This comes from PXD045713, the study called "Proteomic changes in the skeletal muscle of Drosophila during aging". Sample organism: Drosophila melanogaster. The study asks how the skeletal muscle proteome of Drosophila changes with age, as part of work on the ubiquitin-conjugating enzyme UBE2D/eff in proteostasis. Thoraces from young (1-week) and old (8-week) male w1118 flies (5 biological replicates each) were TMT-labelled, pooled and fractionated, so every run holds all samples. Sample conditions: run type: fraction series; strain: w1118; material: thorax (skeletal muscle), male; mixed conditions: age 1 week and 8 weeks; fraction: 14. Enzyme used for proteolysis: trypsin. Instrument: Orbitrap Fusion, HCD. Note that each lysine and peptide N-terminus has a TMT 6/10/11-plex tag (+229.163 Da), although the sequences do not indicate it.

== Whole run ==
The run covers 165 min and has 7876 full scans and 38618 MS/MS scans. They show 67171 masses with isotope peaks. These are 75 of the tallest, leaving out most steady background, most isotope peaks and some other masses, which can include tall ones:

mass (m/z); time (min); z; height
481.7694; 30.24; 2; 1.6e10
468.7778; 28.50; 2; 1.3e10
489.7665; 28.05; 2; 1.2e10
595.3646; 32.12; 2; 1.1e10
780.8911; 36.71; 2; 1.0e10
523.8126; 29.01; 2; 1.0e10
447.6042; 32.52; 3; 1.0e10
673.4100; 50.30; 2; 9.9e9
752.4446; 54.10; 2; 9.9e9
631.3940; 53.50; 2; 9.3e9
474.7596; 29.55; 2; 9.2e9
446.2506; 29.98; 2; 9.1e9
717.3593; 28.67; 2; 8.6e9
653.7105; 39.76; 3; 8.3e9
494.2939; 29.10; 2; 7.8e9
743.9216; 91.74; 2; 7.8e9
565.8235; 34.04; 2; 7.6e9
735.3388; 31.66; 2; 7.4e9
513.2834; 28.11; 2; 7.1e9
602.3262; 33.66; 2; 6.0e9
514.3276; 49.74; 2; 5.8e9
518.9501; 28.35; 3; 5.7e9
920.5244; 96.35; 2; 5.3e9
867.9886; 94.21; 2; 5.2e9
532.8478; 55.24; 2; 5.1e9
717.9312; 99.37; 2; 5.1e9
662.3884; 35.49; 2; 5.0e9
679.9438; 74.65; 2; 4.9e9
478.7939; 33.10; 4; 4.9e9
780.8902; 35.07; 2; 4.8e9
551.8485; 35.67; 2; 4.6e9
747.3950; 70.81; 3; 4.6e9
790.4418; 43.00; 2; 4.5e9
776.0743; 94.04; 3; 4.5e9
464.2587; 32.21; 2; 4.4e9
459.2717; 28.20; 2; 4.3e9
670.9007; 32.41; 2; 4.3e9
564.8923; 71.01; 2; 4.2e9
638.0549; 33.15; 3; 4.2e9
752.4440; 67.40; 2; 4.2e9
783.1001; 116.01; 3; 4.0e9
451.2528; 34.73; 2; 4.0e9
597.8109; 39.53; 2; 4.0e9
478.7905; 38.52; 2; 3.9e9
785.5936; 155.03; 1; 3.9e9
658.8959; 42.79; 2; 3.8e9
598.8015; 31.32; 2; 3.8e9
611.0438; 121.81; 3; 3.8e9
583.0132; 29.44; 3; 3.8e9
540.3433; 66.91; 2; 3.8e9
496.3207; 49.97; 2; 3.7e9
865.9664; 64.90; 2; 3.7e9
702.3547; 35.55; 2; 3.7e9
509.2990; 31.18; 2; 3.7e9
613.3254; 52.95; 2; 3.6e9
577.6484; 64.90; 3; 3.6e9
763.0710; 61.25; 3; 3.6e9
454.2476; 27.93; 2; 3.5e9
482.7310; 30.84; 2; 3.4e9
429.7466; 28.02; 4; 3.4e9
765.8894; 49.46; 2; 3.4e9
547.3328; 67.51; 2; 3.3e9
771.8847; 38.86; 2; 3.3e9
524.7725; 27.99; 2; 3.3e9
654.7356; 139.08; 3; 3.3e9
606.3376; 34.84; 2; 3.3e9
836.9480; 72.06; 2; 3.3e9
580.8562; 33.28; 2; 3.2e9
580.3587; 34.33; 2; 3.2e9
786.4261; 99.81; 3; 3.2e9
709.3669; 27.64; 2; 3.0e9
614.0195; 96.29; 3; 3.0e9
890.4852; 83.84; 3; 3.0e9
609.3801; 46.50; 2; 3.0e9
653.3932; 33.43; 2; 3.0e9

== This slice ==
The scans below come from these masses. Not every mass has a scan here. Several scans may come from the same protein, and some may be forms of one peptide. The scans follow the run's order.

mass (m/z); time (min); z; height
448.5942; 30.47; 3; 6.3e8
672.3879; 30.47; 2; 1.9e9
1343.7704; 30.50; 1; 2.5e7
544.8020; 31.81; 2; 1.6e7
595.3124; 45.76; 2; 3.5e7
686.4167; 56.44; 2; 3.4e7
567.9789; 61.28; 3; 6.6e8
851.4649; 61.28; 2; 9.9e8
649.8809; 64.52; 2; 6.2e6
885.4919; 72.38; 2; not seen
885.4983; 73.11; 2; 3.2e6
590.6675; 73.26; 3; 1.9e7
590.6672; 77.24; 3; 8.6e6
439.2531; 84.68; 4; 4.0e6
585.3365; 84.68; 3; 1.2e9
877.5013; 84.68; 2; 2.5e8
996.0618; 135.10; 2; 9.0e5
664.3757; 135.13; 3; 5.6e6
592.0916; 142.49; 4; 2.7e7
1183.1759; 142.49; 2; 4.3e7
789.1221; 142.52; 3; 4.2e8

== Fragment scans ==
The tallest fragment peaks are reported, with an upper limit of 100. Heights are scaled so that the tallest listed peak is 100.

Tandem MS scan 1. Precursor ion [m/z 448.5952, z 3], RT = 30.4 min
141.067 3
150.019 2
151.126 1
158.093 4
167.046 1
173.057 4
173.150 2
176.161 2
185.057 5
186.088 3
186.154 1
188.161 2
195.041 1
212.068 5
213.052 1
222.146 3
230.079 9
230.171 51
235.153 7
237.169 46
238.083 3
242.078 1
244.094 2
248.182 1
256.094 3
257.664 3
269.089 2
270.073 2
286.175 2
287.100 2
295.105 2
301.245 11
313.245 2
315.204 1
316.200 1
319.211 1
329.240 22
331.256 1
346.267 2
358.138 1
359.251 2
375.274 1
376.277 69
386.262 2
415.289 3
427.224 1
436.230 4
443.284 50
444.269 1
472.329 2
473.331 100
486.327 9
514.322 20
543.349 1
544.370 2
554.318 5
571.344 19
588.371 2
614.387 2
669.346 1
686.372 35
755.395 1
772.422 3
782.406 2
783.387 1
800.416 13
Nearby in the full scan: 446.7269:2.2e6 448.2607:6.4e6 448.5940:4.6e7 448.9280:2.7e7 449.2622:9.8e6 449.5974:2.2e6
Suggested sequence: VNAGDNAPK (99%)
Protein: Bent, isoform F (bt, D1YSG0)
Assigned peaks: 473.331: y2 | 376.277: y1 | 230.171: intact tag | 443.284: b2 | 237.169: y2++ | 686.372: b5 | 329.240: b1 | 514.322: b3 | 571.344: b4 | 800.416: b6 | 301.245: a1 | 486.327: a3 | 230.079: int DN | 554.318: b4-NH3 | 173.057: int GD | 158.093: int NA-CO | 415.289: a2 | 772.422: a6 | 186.088: int NA | 544.370: y3 | 287.100: int GDN | 244.094: int AGD | 782.406: b6-H2O | 359.251: y1-NH3 | 358.138: int NAGD | 783.387: b6-NH3 | 669.346: b5-NH3 | 543.349: a4

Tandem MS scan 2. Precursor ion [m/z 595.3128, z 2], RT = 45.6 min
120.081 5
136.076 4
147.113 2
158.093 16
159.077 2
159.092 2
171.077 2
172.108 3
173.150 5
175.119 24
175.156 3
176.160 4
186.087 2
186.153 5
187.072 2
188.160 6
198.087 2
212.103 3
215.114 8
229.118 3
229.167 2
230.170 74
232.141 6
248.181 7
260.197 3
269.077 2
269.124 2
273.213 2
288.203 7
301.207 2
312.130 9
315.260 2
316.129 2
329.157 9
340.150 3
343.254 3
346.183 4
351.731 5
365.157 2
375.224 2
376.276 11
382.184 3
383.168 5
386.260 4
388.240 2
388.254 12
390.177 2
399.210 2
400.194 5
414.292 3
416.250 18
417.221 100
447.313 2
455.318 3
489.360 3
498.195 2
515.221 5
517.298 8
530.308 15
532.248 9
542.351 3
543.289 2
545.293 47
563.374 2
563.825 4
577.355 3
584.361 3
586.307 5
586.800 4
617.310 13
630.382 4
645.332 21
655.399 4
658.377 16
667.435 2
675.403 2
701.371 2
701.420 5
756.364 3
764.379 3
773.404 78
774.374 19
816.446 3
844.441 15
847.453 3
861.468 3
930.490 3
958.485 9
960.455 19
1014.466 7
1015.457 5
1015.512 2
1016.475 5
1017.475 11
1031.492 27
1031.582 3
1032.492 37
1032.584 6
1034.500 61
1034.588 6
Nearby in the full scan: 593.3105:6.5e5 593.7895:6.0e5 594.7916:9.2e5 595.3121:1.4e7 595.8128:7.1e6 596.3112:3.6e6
Suggested sequence: WEIDANGR (99%)
Protein: Bent, isoform F (bt, D1YSG0)
Assigned peaks: 417.221: y4 | 773.404: b4 | 230.170: intact tag | 545.293: b2 | 175.119: y1 | 645.332: y6 | 774.374: y7 | 416.250: b1 | 158.093: y1-NH3 | 658.377: b3 | 844.441: b5 | 388.254: a1 | 329.157: y3-NH3 | 532.248: y5 | 958.485: b6 | 215.114: y2-NH3 | 517.298: a2 | 232.141: y2 | 515.221: y5-NH3 | 400.194: y4-NH3 | 586.307: p-H2O++ | 630.382: a3 | 586.800: p-NH3++ | 346.183: y3 | 930.490: a6 | 756.364: y7-H2O | 816.446: a5 | 229.118: int ID | 159.092: imm(W) | 159.077: int DA-CO | 187.072: int DA | 1015.512: b7 | 186.087: int AN | 399.210: y4-H2O

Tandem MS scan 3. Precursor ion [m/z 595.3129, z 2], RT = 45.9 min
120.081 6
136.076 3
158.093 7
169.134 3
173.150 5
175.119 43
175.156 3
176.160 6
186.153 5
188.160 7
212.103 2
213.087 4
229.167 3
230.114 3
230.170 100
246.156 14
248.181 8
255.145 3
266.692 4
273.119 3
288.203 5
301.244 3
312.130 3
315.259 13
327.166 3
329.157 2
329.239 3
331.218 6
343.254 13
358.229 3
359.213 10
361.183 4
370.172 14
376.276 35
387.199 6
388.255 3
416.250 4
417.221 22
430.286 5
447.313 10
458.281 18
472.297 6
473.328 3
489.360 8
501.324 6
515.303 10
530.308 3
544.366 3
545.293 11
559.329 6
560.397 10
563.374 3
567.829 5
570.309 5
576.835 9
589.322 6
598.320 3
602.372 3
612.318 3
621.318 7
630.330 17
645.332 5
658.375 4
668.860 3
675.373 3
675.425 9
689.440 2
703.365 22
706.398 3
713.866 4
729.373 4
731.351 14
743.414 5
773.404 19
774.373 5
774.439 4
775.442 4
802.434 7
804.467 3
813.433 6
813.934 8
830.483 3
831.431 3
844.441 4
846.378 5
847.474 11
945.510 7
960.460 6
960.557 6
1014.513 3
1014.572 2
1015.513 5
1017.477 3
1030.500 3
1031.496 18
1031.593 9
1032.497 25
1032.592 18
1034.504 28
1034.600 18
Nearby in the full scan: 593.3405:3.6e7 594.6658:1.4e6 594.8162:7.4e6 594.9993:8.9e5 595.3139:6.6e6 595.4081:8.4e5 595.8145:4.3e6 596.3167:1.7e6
The same precursor as scan 2 and at about the same time. Recurring here: that scan's b3, b4, b5, b7, y1, y4, y6 and y7.
Suggested sequence: WEIDANGR (99%)
Protein: Bent, isoform F (bt, D1YSG0)
Assigned peaks: 230.170: intact tag | 175.119: y1 | 417.221: y4 | 773.404: b4 | 545.293: b2 | 158.093: y1-NH3 | 645.332: y6 | 1015.513: b7 | 774.373: y7 | 658.375: b3 | 416.250: b1 | 844.441: b5 | 388.255: a1 | 329.157: y3-NH3

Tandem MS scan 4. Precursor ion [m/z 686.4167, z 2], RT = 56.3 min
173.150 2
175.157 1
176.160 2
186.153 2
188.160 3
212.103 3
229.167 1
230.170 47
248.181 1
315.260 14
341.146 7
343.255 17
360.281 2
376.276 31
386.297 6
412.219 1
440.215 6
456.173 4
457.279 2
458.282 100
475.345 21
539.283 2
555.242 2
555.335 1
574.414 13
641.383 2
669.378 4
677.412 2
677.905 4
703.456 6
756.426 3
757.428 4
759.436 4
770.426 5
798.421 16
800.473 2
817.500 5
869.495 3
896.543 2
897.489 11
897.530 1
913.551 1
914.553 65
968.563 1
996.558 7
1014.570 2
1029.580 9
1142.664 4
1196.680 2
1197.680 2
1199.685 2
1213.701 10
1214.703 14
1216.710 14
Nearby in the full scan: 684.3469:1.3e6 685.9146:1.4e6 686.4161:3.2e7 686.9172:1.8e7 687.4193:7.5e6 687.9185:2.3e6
Suggested sequence: LDPNEVVK (99%)
Protein: Bent, isoform F (bt, D1YSG0)
Assigned peaks: 458.282: b2 | 914.553: y6 | 230.170: intact tag | 376.276: y1 | 475.345: y2 | 343.255: b1 | 798.421: b5 | 315.260: a1 | 574.414: y3 | 897.489: b6 | 1029.580: y7 | 341.146: int PNE | 996.558: b7 | 440.215: int PNEV | 703.456: y4 | 770.426: a5 | 817.500: y5 | 669.378: b4 | 677.905: p-NH3++ | 456.173: int DPNE | 869.495: a6 | 212.103: int PN | 539.283: int PNEVV | 677.412: p-H2O++ | 896.543: y6-H2O | 800.473: y5-NH3 | 641.383: a4 | 897.530: y6-NH3 | 968.563: a7 | 555.335: b3

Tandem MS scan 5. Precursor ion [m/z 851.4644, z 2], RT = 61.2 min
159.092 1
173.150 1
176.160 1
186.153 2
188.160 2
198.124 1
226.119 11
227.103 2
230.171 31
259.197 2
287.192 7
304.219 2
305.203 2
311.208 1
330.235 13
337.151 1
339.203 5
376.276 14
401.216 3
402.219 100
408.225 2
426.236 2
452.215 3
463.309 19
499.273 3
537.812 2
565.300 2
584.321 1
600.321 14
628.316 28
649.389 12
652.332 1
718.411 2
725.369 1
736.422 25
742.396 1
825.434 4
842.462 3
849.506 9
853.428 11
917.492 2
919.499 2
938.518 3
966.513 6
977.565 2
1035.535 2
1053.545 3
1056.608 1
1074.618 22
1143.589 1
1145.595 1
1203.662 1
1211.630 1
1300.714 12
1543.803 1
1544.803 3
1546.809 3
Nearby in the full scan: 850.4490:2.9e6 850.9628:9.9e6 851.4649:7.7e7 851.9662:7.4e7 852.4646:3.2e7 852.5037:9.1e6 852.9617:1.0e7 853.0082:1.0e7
Suggested sequence: GDPEPQISWSK (99%)
Protein: Bent, isoform F (bt, D1YSG0)
Assigned peaks: 402.219: b2 | 230.171: intact tag | 628.316: b4 | 736.422: y4 | 1074.618: y7 | 463.309: y2 | 600.321: a4 | 376.276: y1 | 649.389: y3 | 1300.714: y9 | 226.119: int PQ | 853.428: b6 | 849.506: y5 | 287.192: b1 | 966.513: b7 | 339.203: int PQI | 825.434: a6 | 1053.545: b8 | 938.518: a7 | 499.273: b3 | 452.215: int PEPQ | 842.462: p-H2O++ | 426.236: int PQIS | 227.103: int PE | 259.197: a1 | 1035.535: b8-H2O | 977.565: y6 | 565.300: int PEPQI | 537.812: y7++ | 718.411: y4-H2O | 159.092: imm(W) | 725.369: b5 | 198.124: int PQ-CO | 652.332: int PEPQIS | 1056.608: y7-H2O | 1203.662: y8

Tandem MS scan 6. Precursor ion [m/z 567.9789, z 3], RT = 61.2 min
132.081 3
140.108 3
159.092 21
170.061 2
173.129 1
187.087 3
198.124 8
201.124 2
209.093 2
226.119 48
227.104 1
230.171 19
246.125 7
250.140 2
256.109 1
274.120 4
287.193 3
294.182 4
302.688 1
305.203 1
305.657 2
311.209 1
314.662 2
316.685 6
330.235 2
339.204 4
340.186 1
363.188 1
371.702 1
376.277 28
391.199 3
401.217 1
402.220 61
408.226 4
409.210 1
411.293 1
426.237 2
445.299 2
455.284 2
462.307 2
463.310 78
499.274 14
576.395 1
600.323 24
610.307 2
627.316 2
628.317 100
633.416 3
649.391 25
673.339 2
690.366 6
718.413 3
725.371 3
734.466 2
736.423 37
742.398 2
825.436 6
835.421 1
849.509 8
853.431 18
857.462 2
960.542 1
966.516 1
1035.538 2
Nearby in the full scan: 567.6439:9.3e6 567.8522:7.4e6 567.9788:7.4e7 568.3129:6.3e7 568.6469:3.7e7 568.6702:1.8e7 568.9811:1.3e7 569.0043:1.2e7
Same neutral mass as scan 5, at another charge and at about the same time. Shared peaks include scan 5's b5, b6, b7, y1, y2, y3, y4 and y5.
Suggested sequence: GDPEPQISWSK (99%)
Protein: Bent, isoform F (bt, D1YSG0)
Assigned peaks: 628.317: b4 | 463.310: y2 | 402.220: b2 | 226.119: int PQ | 736.423: y4 | 376.277: y1 | 649.391: y3 | 600.323: a4 | 159.092: imm(W) | 230.171: intact tag | 853.431: b6 | 499.274: b3 | 849.509: y5 | 198.124: int PQ-CO | 246.125: int SW-CO | 825.436: a6 | 316.685: y3-NH3++ | 274.120: int SW | 339.204: int PQI | 287.193: b1 | 725.371: b5 | 718.413: y4-H2O | 1035.538: b8-H2O | 445.299: y2-H2O | 610.307: b4-H2O | 209.093: int PE-H2O | 426.237: int PQIS | 201.124: int IS | 960.542: y6-NH3 | 227.104: int PE | 966.516: b7 | 173.129: int IS-CO | 835.421: b6-H2O | 256.109: int SW-H2O

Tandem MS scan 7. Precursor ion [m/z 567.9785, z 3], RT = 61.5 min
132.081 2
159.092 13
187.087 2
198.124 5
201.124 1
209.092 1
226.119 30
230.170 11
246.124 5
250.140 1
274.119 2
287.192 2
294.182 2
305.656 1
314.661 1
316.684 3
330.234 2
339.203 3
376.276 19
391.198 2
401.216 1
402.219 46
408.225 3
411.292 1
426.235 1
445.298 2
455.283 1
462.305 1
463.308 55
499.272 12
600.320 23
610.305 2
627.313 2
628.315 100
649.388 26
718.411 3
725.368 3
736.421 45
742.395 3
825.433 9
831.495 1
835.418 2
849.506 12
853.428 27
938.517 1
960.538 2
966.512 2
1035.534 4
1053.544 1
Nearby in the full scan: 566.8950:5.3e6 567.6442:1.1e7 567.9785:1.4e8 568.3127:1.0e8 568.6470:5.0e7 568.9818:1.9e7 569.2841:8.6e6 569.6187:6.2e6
The same neutral mass as scan 5, at another charge and at about the same time. The peaks in common include scan 5's b6, b7, b8, y1, y2, y3, y4 and y5.
Suggested sequence: GDPEPQISWSK (99%)
Protein: Bent, isoform F (bt, D1YSG0)
Assigned peaks: 628.315: b4 | 463.308: y2 | 402.219: b2 | 736.421: y4 | 226.119: int PQ | 853.428: b6 | 649.388: y3 | 600.320: a4 | 376.276: y1 | 159.092: imm(W) | 849.506: y5 | 499.272: b3 | 230.170: intact tag | 825.433: a6 | 198.124: int PQ-CO | 246.124: int SW-CO | 1035.534: b8-H2O | 316.684: y3-NH3++ | 725.368: b5 | 718.411: y4-H2O | 339.203: int PQI | 274.119: int SW | 287.192: b1 | 610.305: b4-H2O | 960.538: y6-NH3 | 966.512: b7 | 835.418: b6-H2O | 445.298: y2-H2O | 938.517: a7 | 426.235: int PQIS | 1053.544: b8 | 831.495: y5-H2O | 201.124: int IS

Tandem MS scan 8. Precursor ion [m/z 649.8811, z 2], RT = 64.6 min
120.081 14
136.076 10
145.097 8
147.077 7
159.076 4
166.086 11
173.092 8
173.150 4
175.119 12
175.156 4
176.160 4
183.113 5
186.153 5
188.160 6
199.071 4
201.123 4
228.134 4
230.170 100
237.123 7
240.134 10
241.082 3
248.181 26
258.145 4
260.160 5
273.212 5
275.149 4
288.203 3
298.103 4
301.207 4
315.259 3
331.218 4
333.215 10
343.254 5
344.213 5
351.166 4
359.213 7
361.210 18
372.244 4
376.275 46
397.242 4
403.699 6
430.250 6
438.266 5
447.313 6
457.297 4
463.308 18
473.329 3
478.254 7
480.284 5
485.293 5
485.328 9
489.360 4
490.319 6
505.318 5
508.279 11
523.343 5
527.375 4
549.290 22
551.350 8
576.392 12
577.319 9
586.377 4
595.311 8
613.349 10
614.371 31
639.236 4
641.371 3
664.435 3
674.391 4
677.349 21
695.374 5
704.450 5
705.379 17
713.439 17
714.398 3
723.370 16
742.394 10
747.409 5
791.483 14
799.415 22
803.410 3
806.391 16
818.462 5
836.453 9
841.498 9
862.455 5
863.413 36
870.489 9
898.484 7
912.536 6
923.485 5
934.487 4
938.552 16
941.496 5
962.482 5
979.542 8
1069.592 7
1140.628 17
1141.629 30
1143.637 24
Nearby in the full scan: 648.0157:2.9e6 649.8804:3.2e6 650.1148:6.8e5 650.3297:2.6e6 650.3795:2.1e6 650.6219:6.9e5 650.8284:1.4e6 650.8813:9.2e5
Suggested sequence: MFSQLSK (99%)
Protein: CAP, isoform R (CAP, Q966V0)
Assigned peaks: 230.170: intact tag | 376.275: y1 | 361.210: b1 | 463.308: y2 | 938.552: y6 | 723.370: b4 | 120.081: imm(F) | 791.483: y5 | 576.392: y3 | 508.279: b2 | 333.215: a1 | 836.453: b5 | 595.311: b3 | 704.450: y4 | 923.485: b6 | 480.284: a2 | 695.374: a4 | 344.213: y4-NH3++ | 641.371: p-NH3++

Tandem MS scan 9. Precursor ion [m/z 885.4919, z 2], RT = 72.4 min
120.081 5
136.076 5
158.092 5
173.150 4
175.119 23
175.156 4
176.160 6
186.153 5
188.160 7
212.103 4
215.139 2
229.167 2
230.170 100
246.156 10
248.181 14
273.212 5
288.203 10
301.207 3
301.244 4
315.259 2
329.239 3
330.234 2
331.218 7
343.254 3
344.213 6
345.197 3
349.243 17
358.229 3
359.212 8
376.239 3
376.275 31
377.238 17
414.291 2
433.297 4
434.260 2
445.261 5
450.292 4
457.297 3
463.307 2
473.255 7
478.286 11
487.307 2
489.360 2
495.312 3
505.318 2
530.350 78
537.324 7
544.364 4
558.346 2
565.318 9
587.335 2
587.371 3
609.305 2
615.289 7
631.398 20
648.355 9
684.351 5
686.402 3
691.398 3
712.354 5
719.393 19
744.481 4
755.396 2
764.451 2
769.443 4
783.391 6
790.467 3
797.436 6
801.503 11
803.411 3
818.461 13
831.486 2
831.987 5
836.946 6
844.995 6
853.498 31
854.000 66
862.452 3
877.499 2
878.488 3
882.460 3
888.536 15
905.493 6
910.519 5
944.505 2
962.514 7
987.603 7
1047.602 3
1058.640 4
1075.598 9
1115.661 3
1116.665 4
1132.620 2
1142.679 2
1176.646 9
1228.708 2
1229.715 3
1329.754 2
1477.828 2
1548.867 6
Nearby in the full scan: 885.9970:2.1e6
Suggested sequence: FTSM(+15.99)AVSGLTPGK (90%)
Protein: Bent, isoform F (bt, D1YSG0)
Assigned peaks: 230.170: intact tag | 530.350: y3 | 853.498: p-CH4SO++ | 376.275: y1 | 631.398: y4 | 719.393: b5-CH4SO | 349.243: a1 | 377.238: b1 | 888.536: y7 | 818.461: b6-CH4SO | 801.503: y6 | 478.286: b2 | 648.355: b4-CH4SO | 1176.646: b10-CH4SO | 565.318: b3 | 1075.598: b9-CH4SO | 537.324: a3 | 962.514: b8-CH4SO | 987.603: y8 | 905.493: b7-CH4SO | 783.391: b5 | 712.354: b4 | 120.081: imm(F) | 1058.640: y9 | 433.297: y2 | 450.292: a2 | 744.481: y5 | 882.460: b6 | 1229.715: y11-CH4SO isotope | 1228.708: y11-CH4SO | 755.396: a5 | 1329.754: y12-CH4SO

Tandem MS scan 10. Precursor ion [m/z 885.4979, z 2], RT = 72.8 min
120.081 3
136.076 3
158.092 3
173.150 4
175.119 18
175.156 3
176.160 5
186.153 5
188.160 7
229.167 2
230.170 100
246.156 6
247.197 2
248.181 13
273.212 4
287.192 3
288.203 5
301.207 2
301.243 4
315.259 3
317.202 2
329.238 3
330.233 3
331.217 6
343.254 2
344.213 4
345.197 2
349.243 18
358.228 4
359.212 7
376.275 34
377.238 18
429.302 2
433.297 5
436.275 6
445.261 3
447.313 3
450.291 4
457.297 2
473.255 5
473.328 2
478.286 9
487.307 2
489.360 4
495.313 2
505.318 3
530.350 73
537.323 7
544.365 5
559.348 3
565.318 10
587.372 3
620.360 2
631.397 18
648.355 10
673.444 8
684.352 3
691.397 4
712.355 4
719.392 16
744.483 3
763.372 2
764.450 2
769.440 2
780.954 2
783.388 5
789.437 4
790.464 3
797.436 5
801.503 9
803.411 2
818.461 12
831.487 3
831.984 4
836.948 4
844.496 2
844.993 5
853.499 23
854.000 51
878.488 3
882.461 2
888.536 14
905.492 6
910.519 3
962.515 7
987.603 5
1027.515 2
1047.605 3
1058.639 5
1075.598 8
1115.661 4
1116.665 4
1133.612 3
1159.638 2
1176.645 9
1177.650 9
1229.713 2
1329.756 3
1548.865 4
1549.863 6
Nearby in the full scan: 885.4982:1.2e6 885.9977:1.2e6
Same precursor as scan 9 and at about the same time. Shared peaks include scan 9's y2, y3, y4, y5, y6, y7, y8 and y9.
Suggested sequence: FTSM(+15.99)AVSGLTPGK (99%)
Protein: Bent, isoform F (bt, D1YSG0)
Assigned peaks: 230.170: intact tag | 530.350: y3 | 376.275: y1 | 853.499: p-CH4SO++ | 349.243: a1 | 377.238: b1 | 631.397: y4 | 719.392: b5-CH4SO | 888.536: y7 | 818.461: b6-CH4SO | 648.355: b4-CH4SO | 565.318: b3 | 478.286: b2 | 1177.650: b10-CH4SO isotope | 1176.645: b10-CH4SO | 801.503: y6 | 1075.598: b9-CH4SO | 962.515: b8-CH4SO | 537.323: a3 | 905.492: b7-CH4SO | 987.603: y8 | 1058.639: y9 | 433.297: y2 | 783.388: b5 | 450.291: a2 | 712.355: b4 | 120.081: imm(F) | 744.483: y5 | 1329.756: y12-CH4SO | 882.461: b6

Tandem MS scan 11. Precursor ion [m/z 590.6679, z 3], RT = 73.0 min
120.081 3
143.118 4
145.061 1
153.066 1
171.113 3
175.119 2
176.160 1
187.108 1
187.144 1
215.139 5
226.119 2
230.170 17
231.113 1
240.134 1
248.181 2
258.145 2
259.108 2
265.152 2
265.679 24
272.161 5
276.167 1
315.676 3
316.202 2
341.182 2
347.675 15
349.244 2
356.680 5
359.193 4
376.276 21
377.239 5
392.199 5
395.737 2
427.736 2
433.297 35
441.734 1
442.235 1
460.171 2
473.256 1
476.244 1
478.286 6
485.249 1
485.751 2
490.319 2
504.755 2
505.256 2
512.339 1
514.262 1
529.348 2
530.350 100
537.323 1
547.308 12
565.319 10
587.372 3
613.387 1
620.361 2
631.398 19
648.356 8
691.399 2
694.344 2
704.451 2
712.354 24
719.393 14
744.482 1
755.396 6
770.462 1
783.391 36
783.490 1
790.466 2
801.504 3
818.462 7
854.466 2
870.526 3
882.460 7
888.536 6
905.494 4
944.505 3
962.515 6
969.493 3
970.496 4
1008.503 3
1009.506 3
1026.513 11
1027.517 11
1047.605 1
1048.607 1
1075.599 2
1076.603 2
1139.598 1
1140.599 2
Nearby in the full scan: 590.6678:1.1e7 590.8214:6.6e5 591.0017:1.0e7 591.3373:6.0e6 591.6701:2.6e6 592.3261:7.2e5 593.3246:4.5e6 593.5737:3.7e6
Same neutral mass as scan 10, at another charge and at about the same time. The peaks in common include that scan's b6, y1, y2, y3, y4, y5, y6 and y7.
Suggested sequence: FTSM(+15.99)AVSGLTPGK (99%)
Protein: Bent, isoform F (bt, D1YSG0)
Assigned peaks: 530.350: y3 | 783.391: b5 | 433.297: y2 | 712.354: b4 | 265.679: y3++ | 376.276: y1 | 631.398: y4 | 230.170: intact tag | 719.393: b5-CH4SO | 547.308: b3-H2O | 1027.517: b8 isotope | 1026.513: b8 | 565.319: b3 | 648.356: b4-CH4SO | 882.460: b6 | 818.462: b6-CH4SO | 962.515: b8-CH4SO | 888.536: y7 | 478.286: b2 | 755.396: a5 | 215.139: int LT | 272.161: int GLT | 377.239: b1 | 359.193: int SGLT | 143.118: int AV-CO | 905.494: b7-CH4SO | 970.496: b7 isotope | 969.493: b7 | 1009.506: b8-H2O isotope | 801.504: y6 | 1008.503: b8-H2O | 870.526: y7-H2O | 171.113: int AV | 120.081: imm(F) | 258.145: int AVS | 316.202: y4++ | 349.244: a1 | 854.466: a6 | 1076.603: b9-CH4SO isotope | 1075.599: b9-CH4SO | 694.344: b4-H2O | 537.323: a3 | 187.144: int LT-CO | 783.490: y6-H2O | 744.482: y5 | 613.387: y4-H2O | 512.339: y3-H2O | 187.108: int VS | 145.061: int SG | 240.134: int AVS-H2O | 1139.598: b9

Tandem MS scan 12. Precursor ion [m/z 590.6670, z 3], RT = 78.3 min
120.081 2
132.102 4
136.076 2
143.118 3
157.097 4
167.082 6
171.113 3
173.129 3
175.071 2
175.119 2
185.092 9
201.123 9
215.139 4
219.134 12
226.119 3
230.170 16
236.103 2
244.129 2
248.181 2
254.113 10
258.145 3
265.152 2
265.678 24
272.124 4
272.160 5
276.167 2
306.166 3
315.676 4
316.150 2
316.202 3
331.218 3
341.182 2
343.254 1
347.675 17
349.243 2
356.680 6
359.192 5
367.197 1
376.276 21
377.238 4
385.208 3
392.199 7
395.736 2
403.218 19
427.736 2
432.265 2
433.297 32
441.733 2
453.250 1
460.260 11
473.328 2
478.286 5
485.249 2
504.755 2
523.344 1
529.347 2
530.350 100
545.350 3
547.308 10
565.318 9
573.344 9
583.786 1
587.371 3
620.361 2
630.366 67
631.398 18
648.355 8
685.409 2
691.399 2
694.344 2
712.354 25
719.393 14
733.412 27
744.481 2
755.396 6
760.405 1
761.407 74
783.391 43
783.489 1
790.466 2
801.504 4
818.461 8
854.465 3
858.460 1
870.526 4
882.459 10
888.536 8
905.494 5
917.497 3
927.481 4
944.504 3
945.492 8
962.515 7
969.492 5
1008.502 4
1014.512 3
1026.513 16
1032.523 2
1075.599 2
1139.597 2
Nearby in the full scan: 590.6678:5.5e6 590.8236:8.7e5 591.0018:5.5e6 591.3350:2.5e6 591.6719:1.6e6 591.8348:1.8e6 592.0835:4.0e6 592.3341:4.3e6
The same neutral mass as scan 10, at another charge, but 5 min later. The peaks in common include that scan's b6, y1, y2, y3, y4, y5, y6 and y7.
Suggested sequence: FTSM(+15.99)AVSGLTPGK (99%)
Protein: Bent, isoform F (bt, D1YSG0)
Assigned peaks: 530.350: y3 | 783.391: b5 | 433.297: y2 | 712.354: b4 | 265.678: y3++ | 376.276: y1 | 631.398: y4 | 230.170: intact tag | 1026.513: b8 | 719.393: b5-CH4SO | 882.459: b6 | 547.308: b3-H2O | 565.318: b3 | 888.536: y7 | 818.461: b6-CH4SO | 648.355: b4-CH4SO | 962.515: b8-CH4SO | 755.396: a5 | 478.286: b2 | 969.492: b7 | 905.494: b7-CH4SO | 359.192: int SGLT | 272.160: int GLT | 215.139: int LT | 1008.502: b8-H2O | 801.504: y6 | 870.526: y7-H2O | 377.238: b1 | 143.118: int AV-CO | 258.145: int AVS | 226.119: int VSG-H2O | 854.465: a6 | 171.113: int AV | 316.202: y4++ | 1139.597: b9 | 1075.599: b9-CH4SO | 694.344: b4-H2O | 120.081: imm(F) | 744.481: y5 | 244.129: int VSG | 349.243: a1 | 783.489: y6-H2O

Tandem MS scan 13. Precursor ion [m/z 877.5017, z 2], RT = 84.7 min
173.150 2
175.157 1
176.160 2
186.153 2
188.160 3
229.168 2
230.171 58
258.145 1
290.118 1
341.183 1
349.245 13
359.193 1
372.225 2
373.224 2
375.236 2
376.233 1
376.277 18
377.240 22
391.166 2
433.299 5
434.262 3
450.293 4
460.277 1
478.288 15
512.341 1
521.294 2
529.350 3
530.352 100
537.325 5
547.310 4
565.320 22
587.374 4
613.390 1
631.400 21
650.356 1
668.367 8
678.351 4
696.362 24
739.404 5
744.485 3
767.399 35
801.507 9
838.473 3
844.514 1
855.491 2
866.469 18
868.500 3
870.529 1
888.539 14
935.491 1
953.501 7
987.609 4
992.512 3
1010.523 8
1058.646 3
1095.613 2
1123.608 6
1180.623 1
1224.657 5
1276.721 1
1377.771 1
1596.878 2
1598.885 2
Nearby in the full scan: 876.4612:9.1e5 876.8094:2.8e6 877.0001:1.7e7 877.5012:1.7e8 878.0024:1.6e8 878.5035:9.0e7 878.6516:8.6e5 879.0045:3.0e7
Compared with scan 9, the neutral mass is about 15.98 Da lighter. Shared peaks include that scan's y2, y3, y4, y5, y6, y7, y8 and y9. Moved by the same mass: that scan's b4 to 696.362, b5 to 767.399, b6 to 866.469.
Suggested sequence: FTSMAVSGLTPGK (99%)
Protein: Bent, isoform F (bt, D1YSG0)
Assigned peaks: 530.352: y3 | 230.171: intact tag | 767.399: b5 | 696.362: b4 | 377.240: b1 | 565.320: b3 | 631.400: y4 | 866.469: b6 | 376.277: y1 | 478.288: b2 | 888.539: y7 | 349.245: a1 | 801.507: y6 | 668.367: a4 | 1010.523: b8 | 953.501: b7 | 1123.608: b9 | 433.299: y2 | 537.325: a3 | 739.404: a5 | 1224.657: b10 | 450.293: a2 | 987.609: y8 | 547.310: b3-H2O | 678.351: b4-H2O | 992.512: b8-H2O | 838.473: a6 | 1058.646: y9 | 744.485: y5 | 868.500: p-H2O++ | 1095.613: a9 | 391.166: int TSMA | 359.193: int SGLT | 512.341: y3-H2O | 613.390: y4-H2O | 870.529: y7-H2O | 290.118: int SMA | 1276.721: y11 | 1377.771: y12 | 935.491: b7-H2O | 460.277: b2-H2O | 258.145: int AVS

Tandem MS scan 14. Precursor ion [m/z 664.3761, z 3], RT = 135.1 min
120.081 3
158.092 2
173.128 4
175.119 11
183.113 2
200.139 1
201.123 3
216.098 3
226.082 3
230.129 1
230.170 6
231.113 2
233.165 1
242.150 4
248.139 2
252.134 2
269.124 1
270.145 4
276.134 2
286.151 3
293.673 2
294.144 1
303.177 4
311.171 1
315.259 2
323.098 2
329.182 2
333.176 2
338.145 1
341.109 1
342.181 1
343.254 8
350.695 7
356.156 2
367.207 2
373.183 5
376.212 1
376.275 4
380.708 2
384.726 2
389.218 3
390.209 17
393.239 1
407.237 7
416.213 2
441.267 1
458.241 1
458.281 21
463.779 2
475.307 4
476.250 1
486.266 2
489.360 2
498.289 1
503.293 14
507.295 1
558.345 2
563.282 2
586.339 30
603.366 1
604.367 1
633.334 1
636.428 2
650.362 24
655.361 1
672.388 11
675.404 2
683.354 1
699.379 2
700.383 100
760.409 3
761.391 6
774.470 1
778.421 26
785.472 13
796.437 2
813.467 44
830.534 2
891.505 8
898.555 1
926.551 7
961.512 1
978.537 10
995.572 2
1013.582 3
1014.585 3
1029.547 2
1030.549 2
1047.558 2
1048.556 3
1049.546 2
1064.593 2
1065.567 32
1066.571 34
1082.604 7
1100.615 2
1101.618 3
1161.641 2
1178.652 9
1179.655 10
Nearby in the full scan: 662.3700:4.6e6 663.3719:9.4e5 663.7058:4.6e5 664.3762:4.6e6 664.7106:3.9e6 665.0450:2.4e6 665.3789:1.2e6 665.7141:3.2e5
Suggested sequence: LDQNLLSSLQFLSQR (99%)
Protein: Uncharacterized protein, isoform B (DS05899.7, M9MSI4)
Assigned peaks: 700.383: b4 | 813.467: b5 | 1066.571: y9 isotope | 1065.567: y9 | 586.339: b3 | 778.421: y6 | 650.362: y5 | 458.281: b2 | 390.209: y3 | 503.293: y4 | 785.472: a5 | 672.388: a4 | 175.119: y1 | 1179.655: y10 isotope | 978.537: y8 | 1178.652: y10 | 891.505: y7 | 343.254: b1 | 926.551: b6 | 1082.604: b8-H2O | 230.170: intact tag | 761.391: y6-NH3 | 373.183: y3-NH3 | 242.150: int LQ | 173.128: int LS-CO | 303.177: y2 | 120.081: imm(F) | 286.151: y2-NH3 | 760.409: y6-H2O | 201.123: int LS | 216.098: int SQ | 1014.585: b7 isotope | 1101.618: b8 isotope | 389.218: int LQF | 1013.582: b7 | 558.345: a3 | 995.572: b7-H2O | 1100.615: b8 | 315.259: a1 | 329.182: int SLQ | 1047.558: y9-H2O | 380.708: y6-H2O++ | 276.134: int QF | 183.113: int LS-H2O | 248.139: int QF-CO | 486.266: y4-NH3 | 416.213: int SSLQ | 158.092: y1-NH3 | 796.437: b5-NH3 | 633.334: y5-NH3 | 683.354: b4-NH3 | 476.250: int SLQF | 898.555: a6 | 311.171: int SLQ-H2O | 961.512: y8-NH3

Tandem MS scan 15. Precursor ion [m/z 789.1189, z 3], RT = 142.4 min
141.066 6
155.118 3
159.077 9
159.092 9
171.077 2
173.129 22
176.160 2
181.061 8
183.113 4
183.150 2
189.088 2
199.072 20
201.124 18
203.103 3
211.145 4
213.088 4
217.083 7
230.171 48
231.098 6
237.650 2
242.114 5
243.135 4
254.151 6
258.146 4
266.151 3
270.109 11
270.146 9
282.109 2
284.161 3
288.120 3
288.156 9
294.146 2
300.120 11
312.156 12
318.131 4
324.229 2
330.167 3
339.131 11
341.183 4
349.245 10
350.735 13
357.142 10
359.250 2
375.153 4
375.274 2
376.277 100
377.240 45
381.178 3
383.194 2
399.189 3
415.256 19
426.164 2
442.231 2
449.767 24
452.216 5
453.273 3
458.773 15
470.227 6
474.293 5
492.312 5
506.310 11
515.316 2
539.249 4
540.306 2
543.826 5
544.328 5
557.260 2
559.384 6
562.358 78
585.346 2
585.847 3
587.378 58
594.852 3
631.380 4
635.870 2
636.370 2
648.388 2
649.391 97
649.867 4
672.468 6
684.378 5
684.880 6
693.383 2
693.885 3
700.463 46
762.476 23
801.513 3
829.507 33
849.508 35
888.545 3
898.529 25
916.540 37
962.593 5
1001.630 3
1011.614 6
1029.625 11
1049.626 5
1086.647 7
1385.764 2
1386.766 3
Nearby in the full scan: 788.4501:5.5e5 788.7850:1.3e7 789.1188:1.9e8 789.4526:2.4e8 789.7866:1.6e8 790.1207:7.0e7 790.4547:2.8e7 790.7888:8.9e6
Suggested sequence: FPLIESIGTESLSLSWK (99%)
Protein: Bent, isoform F (bt, D1YSG0)
Assigned peaks: 376.277: y1 | 649.391: y3 | 562.358: y2 | 587.378: b3 | 230.171: intact tag | 700.463: b4 | 377.240: b1 | 916.540: b6 | 849.508: y5 | 829.507: b5 | 898.529: b6-H2O | 762.476: y4 | 173.129: int SI-CO | 199.072: int ES-H2O | 201.124: int SI | 312.156: int IES-H2O | 270.109: int GTE-H2O | 300.120: int TES-H2O | 1029.625: b7 | 349.245: a1 | 159.077: int GT | 270.146: int SLS-H2O | 159.092: imm(W) | 288.156: int SLS | 1086.647: b8 | 217.083: int ES | 231.098: int TE | 672.468: a4 | 559.384: a3 | 141.066: int GT-H2O | 1011.614: b7-H2O | 1049.626: y7 | 474.293: b2 | 962.593: y6 | 243.135: int IE | 211.145: int PL | 631.380: y3-H2O | 213.088: int TE-H2O | 318.131: int TES | 183.113: int SI-H2O | 258.146: int SIG | 375.153: int GTES | 453.273: int PLIE | 1001.630: a7 | 288.120: int GTE | 330.167: int IES | 203.103: int TE-CO | 801.513: a5 | 888.545: a6 | 1386.766: b11-H2O isotope | 540.306: int PLIES | 324.229: int PLI | 1385.764: b11-H2O | 189.088: int ES-CO | 183.150: int PL-CO | 359.250: y1-NH3

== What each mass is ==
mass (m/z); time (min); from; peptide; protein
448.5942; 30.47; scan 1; VNAGDNAPK; Bent, isoform F (D1YSG0)
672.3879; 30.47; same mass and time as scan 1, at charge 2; VNAGDNAPK; Bent, isoform F (D1YSG0)
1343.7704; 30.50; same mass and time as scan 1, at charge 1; VNAGDNAPK; Bent, isoform F (D1YSG0)
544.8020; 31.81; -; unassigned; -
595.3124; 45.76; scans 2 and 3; WEIDANGR; Bent, isoform F (D1YSG0)
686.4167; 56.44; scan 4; LDPNEVVK; Bent, isoform F (D1YSG0)
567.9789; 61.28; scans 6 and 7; GDPEPQISWSK; Bent, isoform F (D1YSG0)
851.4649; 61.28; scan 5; GDPEPQISWSK; Bent, isoform F (D1YSG0)
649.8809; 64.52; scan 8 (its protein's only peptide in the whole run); MFSQLSK; CAP (rests on one peptide)
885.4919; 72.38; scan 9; FTSM(+15.99)AVSGLTPGK; Bent, isoform F (D1YSG0)
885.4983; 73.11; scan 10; FTSM(+15.99)AVSGLTPGK; Bent, isoform F (D1YSG0)
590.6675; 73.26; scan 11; FTSM(+15.99)AVSGLTPGK; Bent, isoform F (D1YSG0)
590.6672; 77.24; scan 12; FTSM(+15.99)AVSGLTPGK; Bent, isoform F (D1YSG0)
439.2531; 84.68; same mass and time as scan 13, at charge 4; FTSMAVSGLTPGK; Bent, isoform F (D1YSG0)
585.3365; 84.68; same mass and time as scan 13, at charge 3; FTSMAVSGLTPGK; Bent, isoform F (D1YSG0)
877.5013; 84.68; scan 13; FTSMAVSGLTPGK; Bent, isoform F (D1YSG0)
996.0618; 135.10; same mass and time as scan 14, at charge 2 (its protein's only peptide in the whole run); LDQNLLSSLQFLSQR; Uncharacterized protein, isoform B (M9MSI4) (rests on one peptide)
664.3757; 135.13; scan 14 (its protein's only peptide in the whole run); LDQNLLSSLQFLSQR; Uncharacterized protein, isoform B (M9MSI4) (rests on one peptide)
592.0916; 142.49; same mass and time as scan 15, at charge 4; FPLIESIGTESLSLSWK; Bent, isoform F (D1YSG0)
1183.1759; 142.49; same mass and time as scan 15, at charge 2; FPLIESIGTESLSLSWK; Bent, isoform F (D1YSG0)
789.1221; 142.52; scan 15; FPLIESIGTESLSLSWK; Bent, isoform F (D1YSG0)

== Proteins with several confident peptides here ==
- Scans 1, 2, 3, 4, 5, 6, 7, 9, 10, 11, 12, 13 and 15: 6 peptides of Bent, isoform F (bt, D1YSG0). These scans cover residues 7842-7858, 7891-7903, 7942-7949, 8137-8144, 8657-8667 and 8733-8741 of its 8933 residues.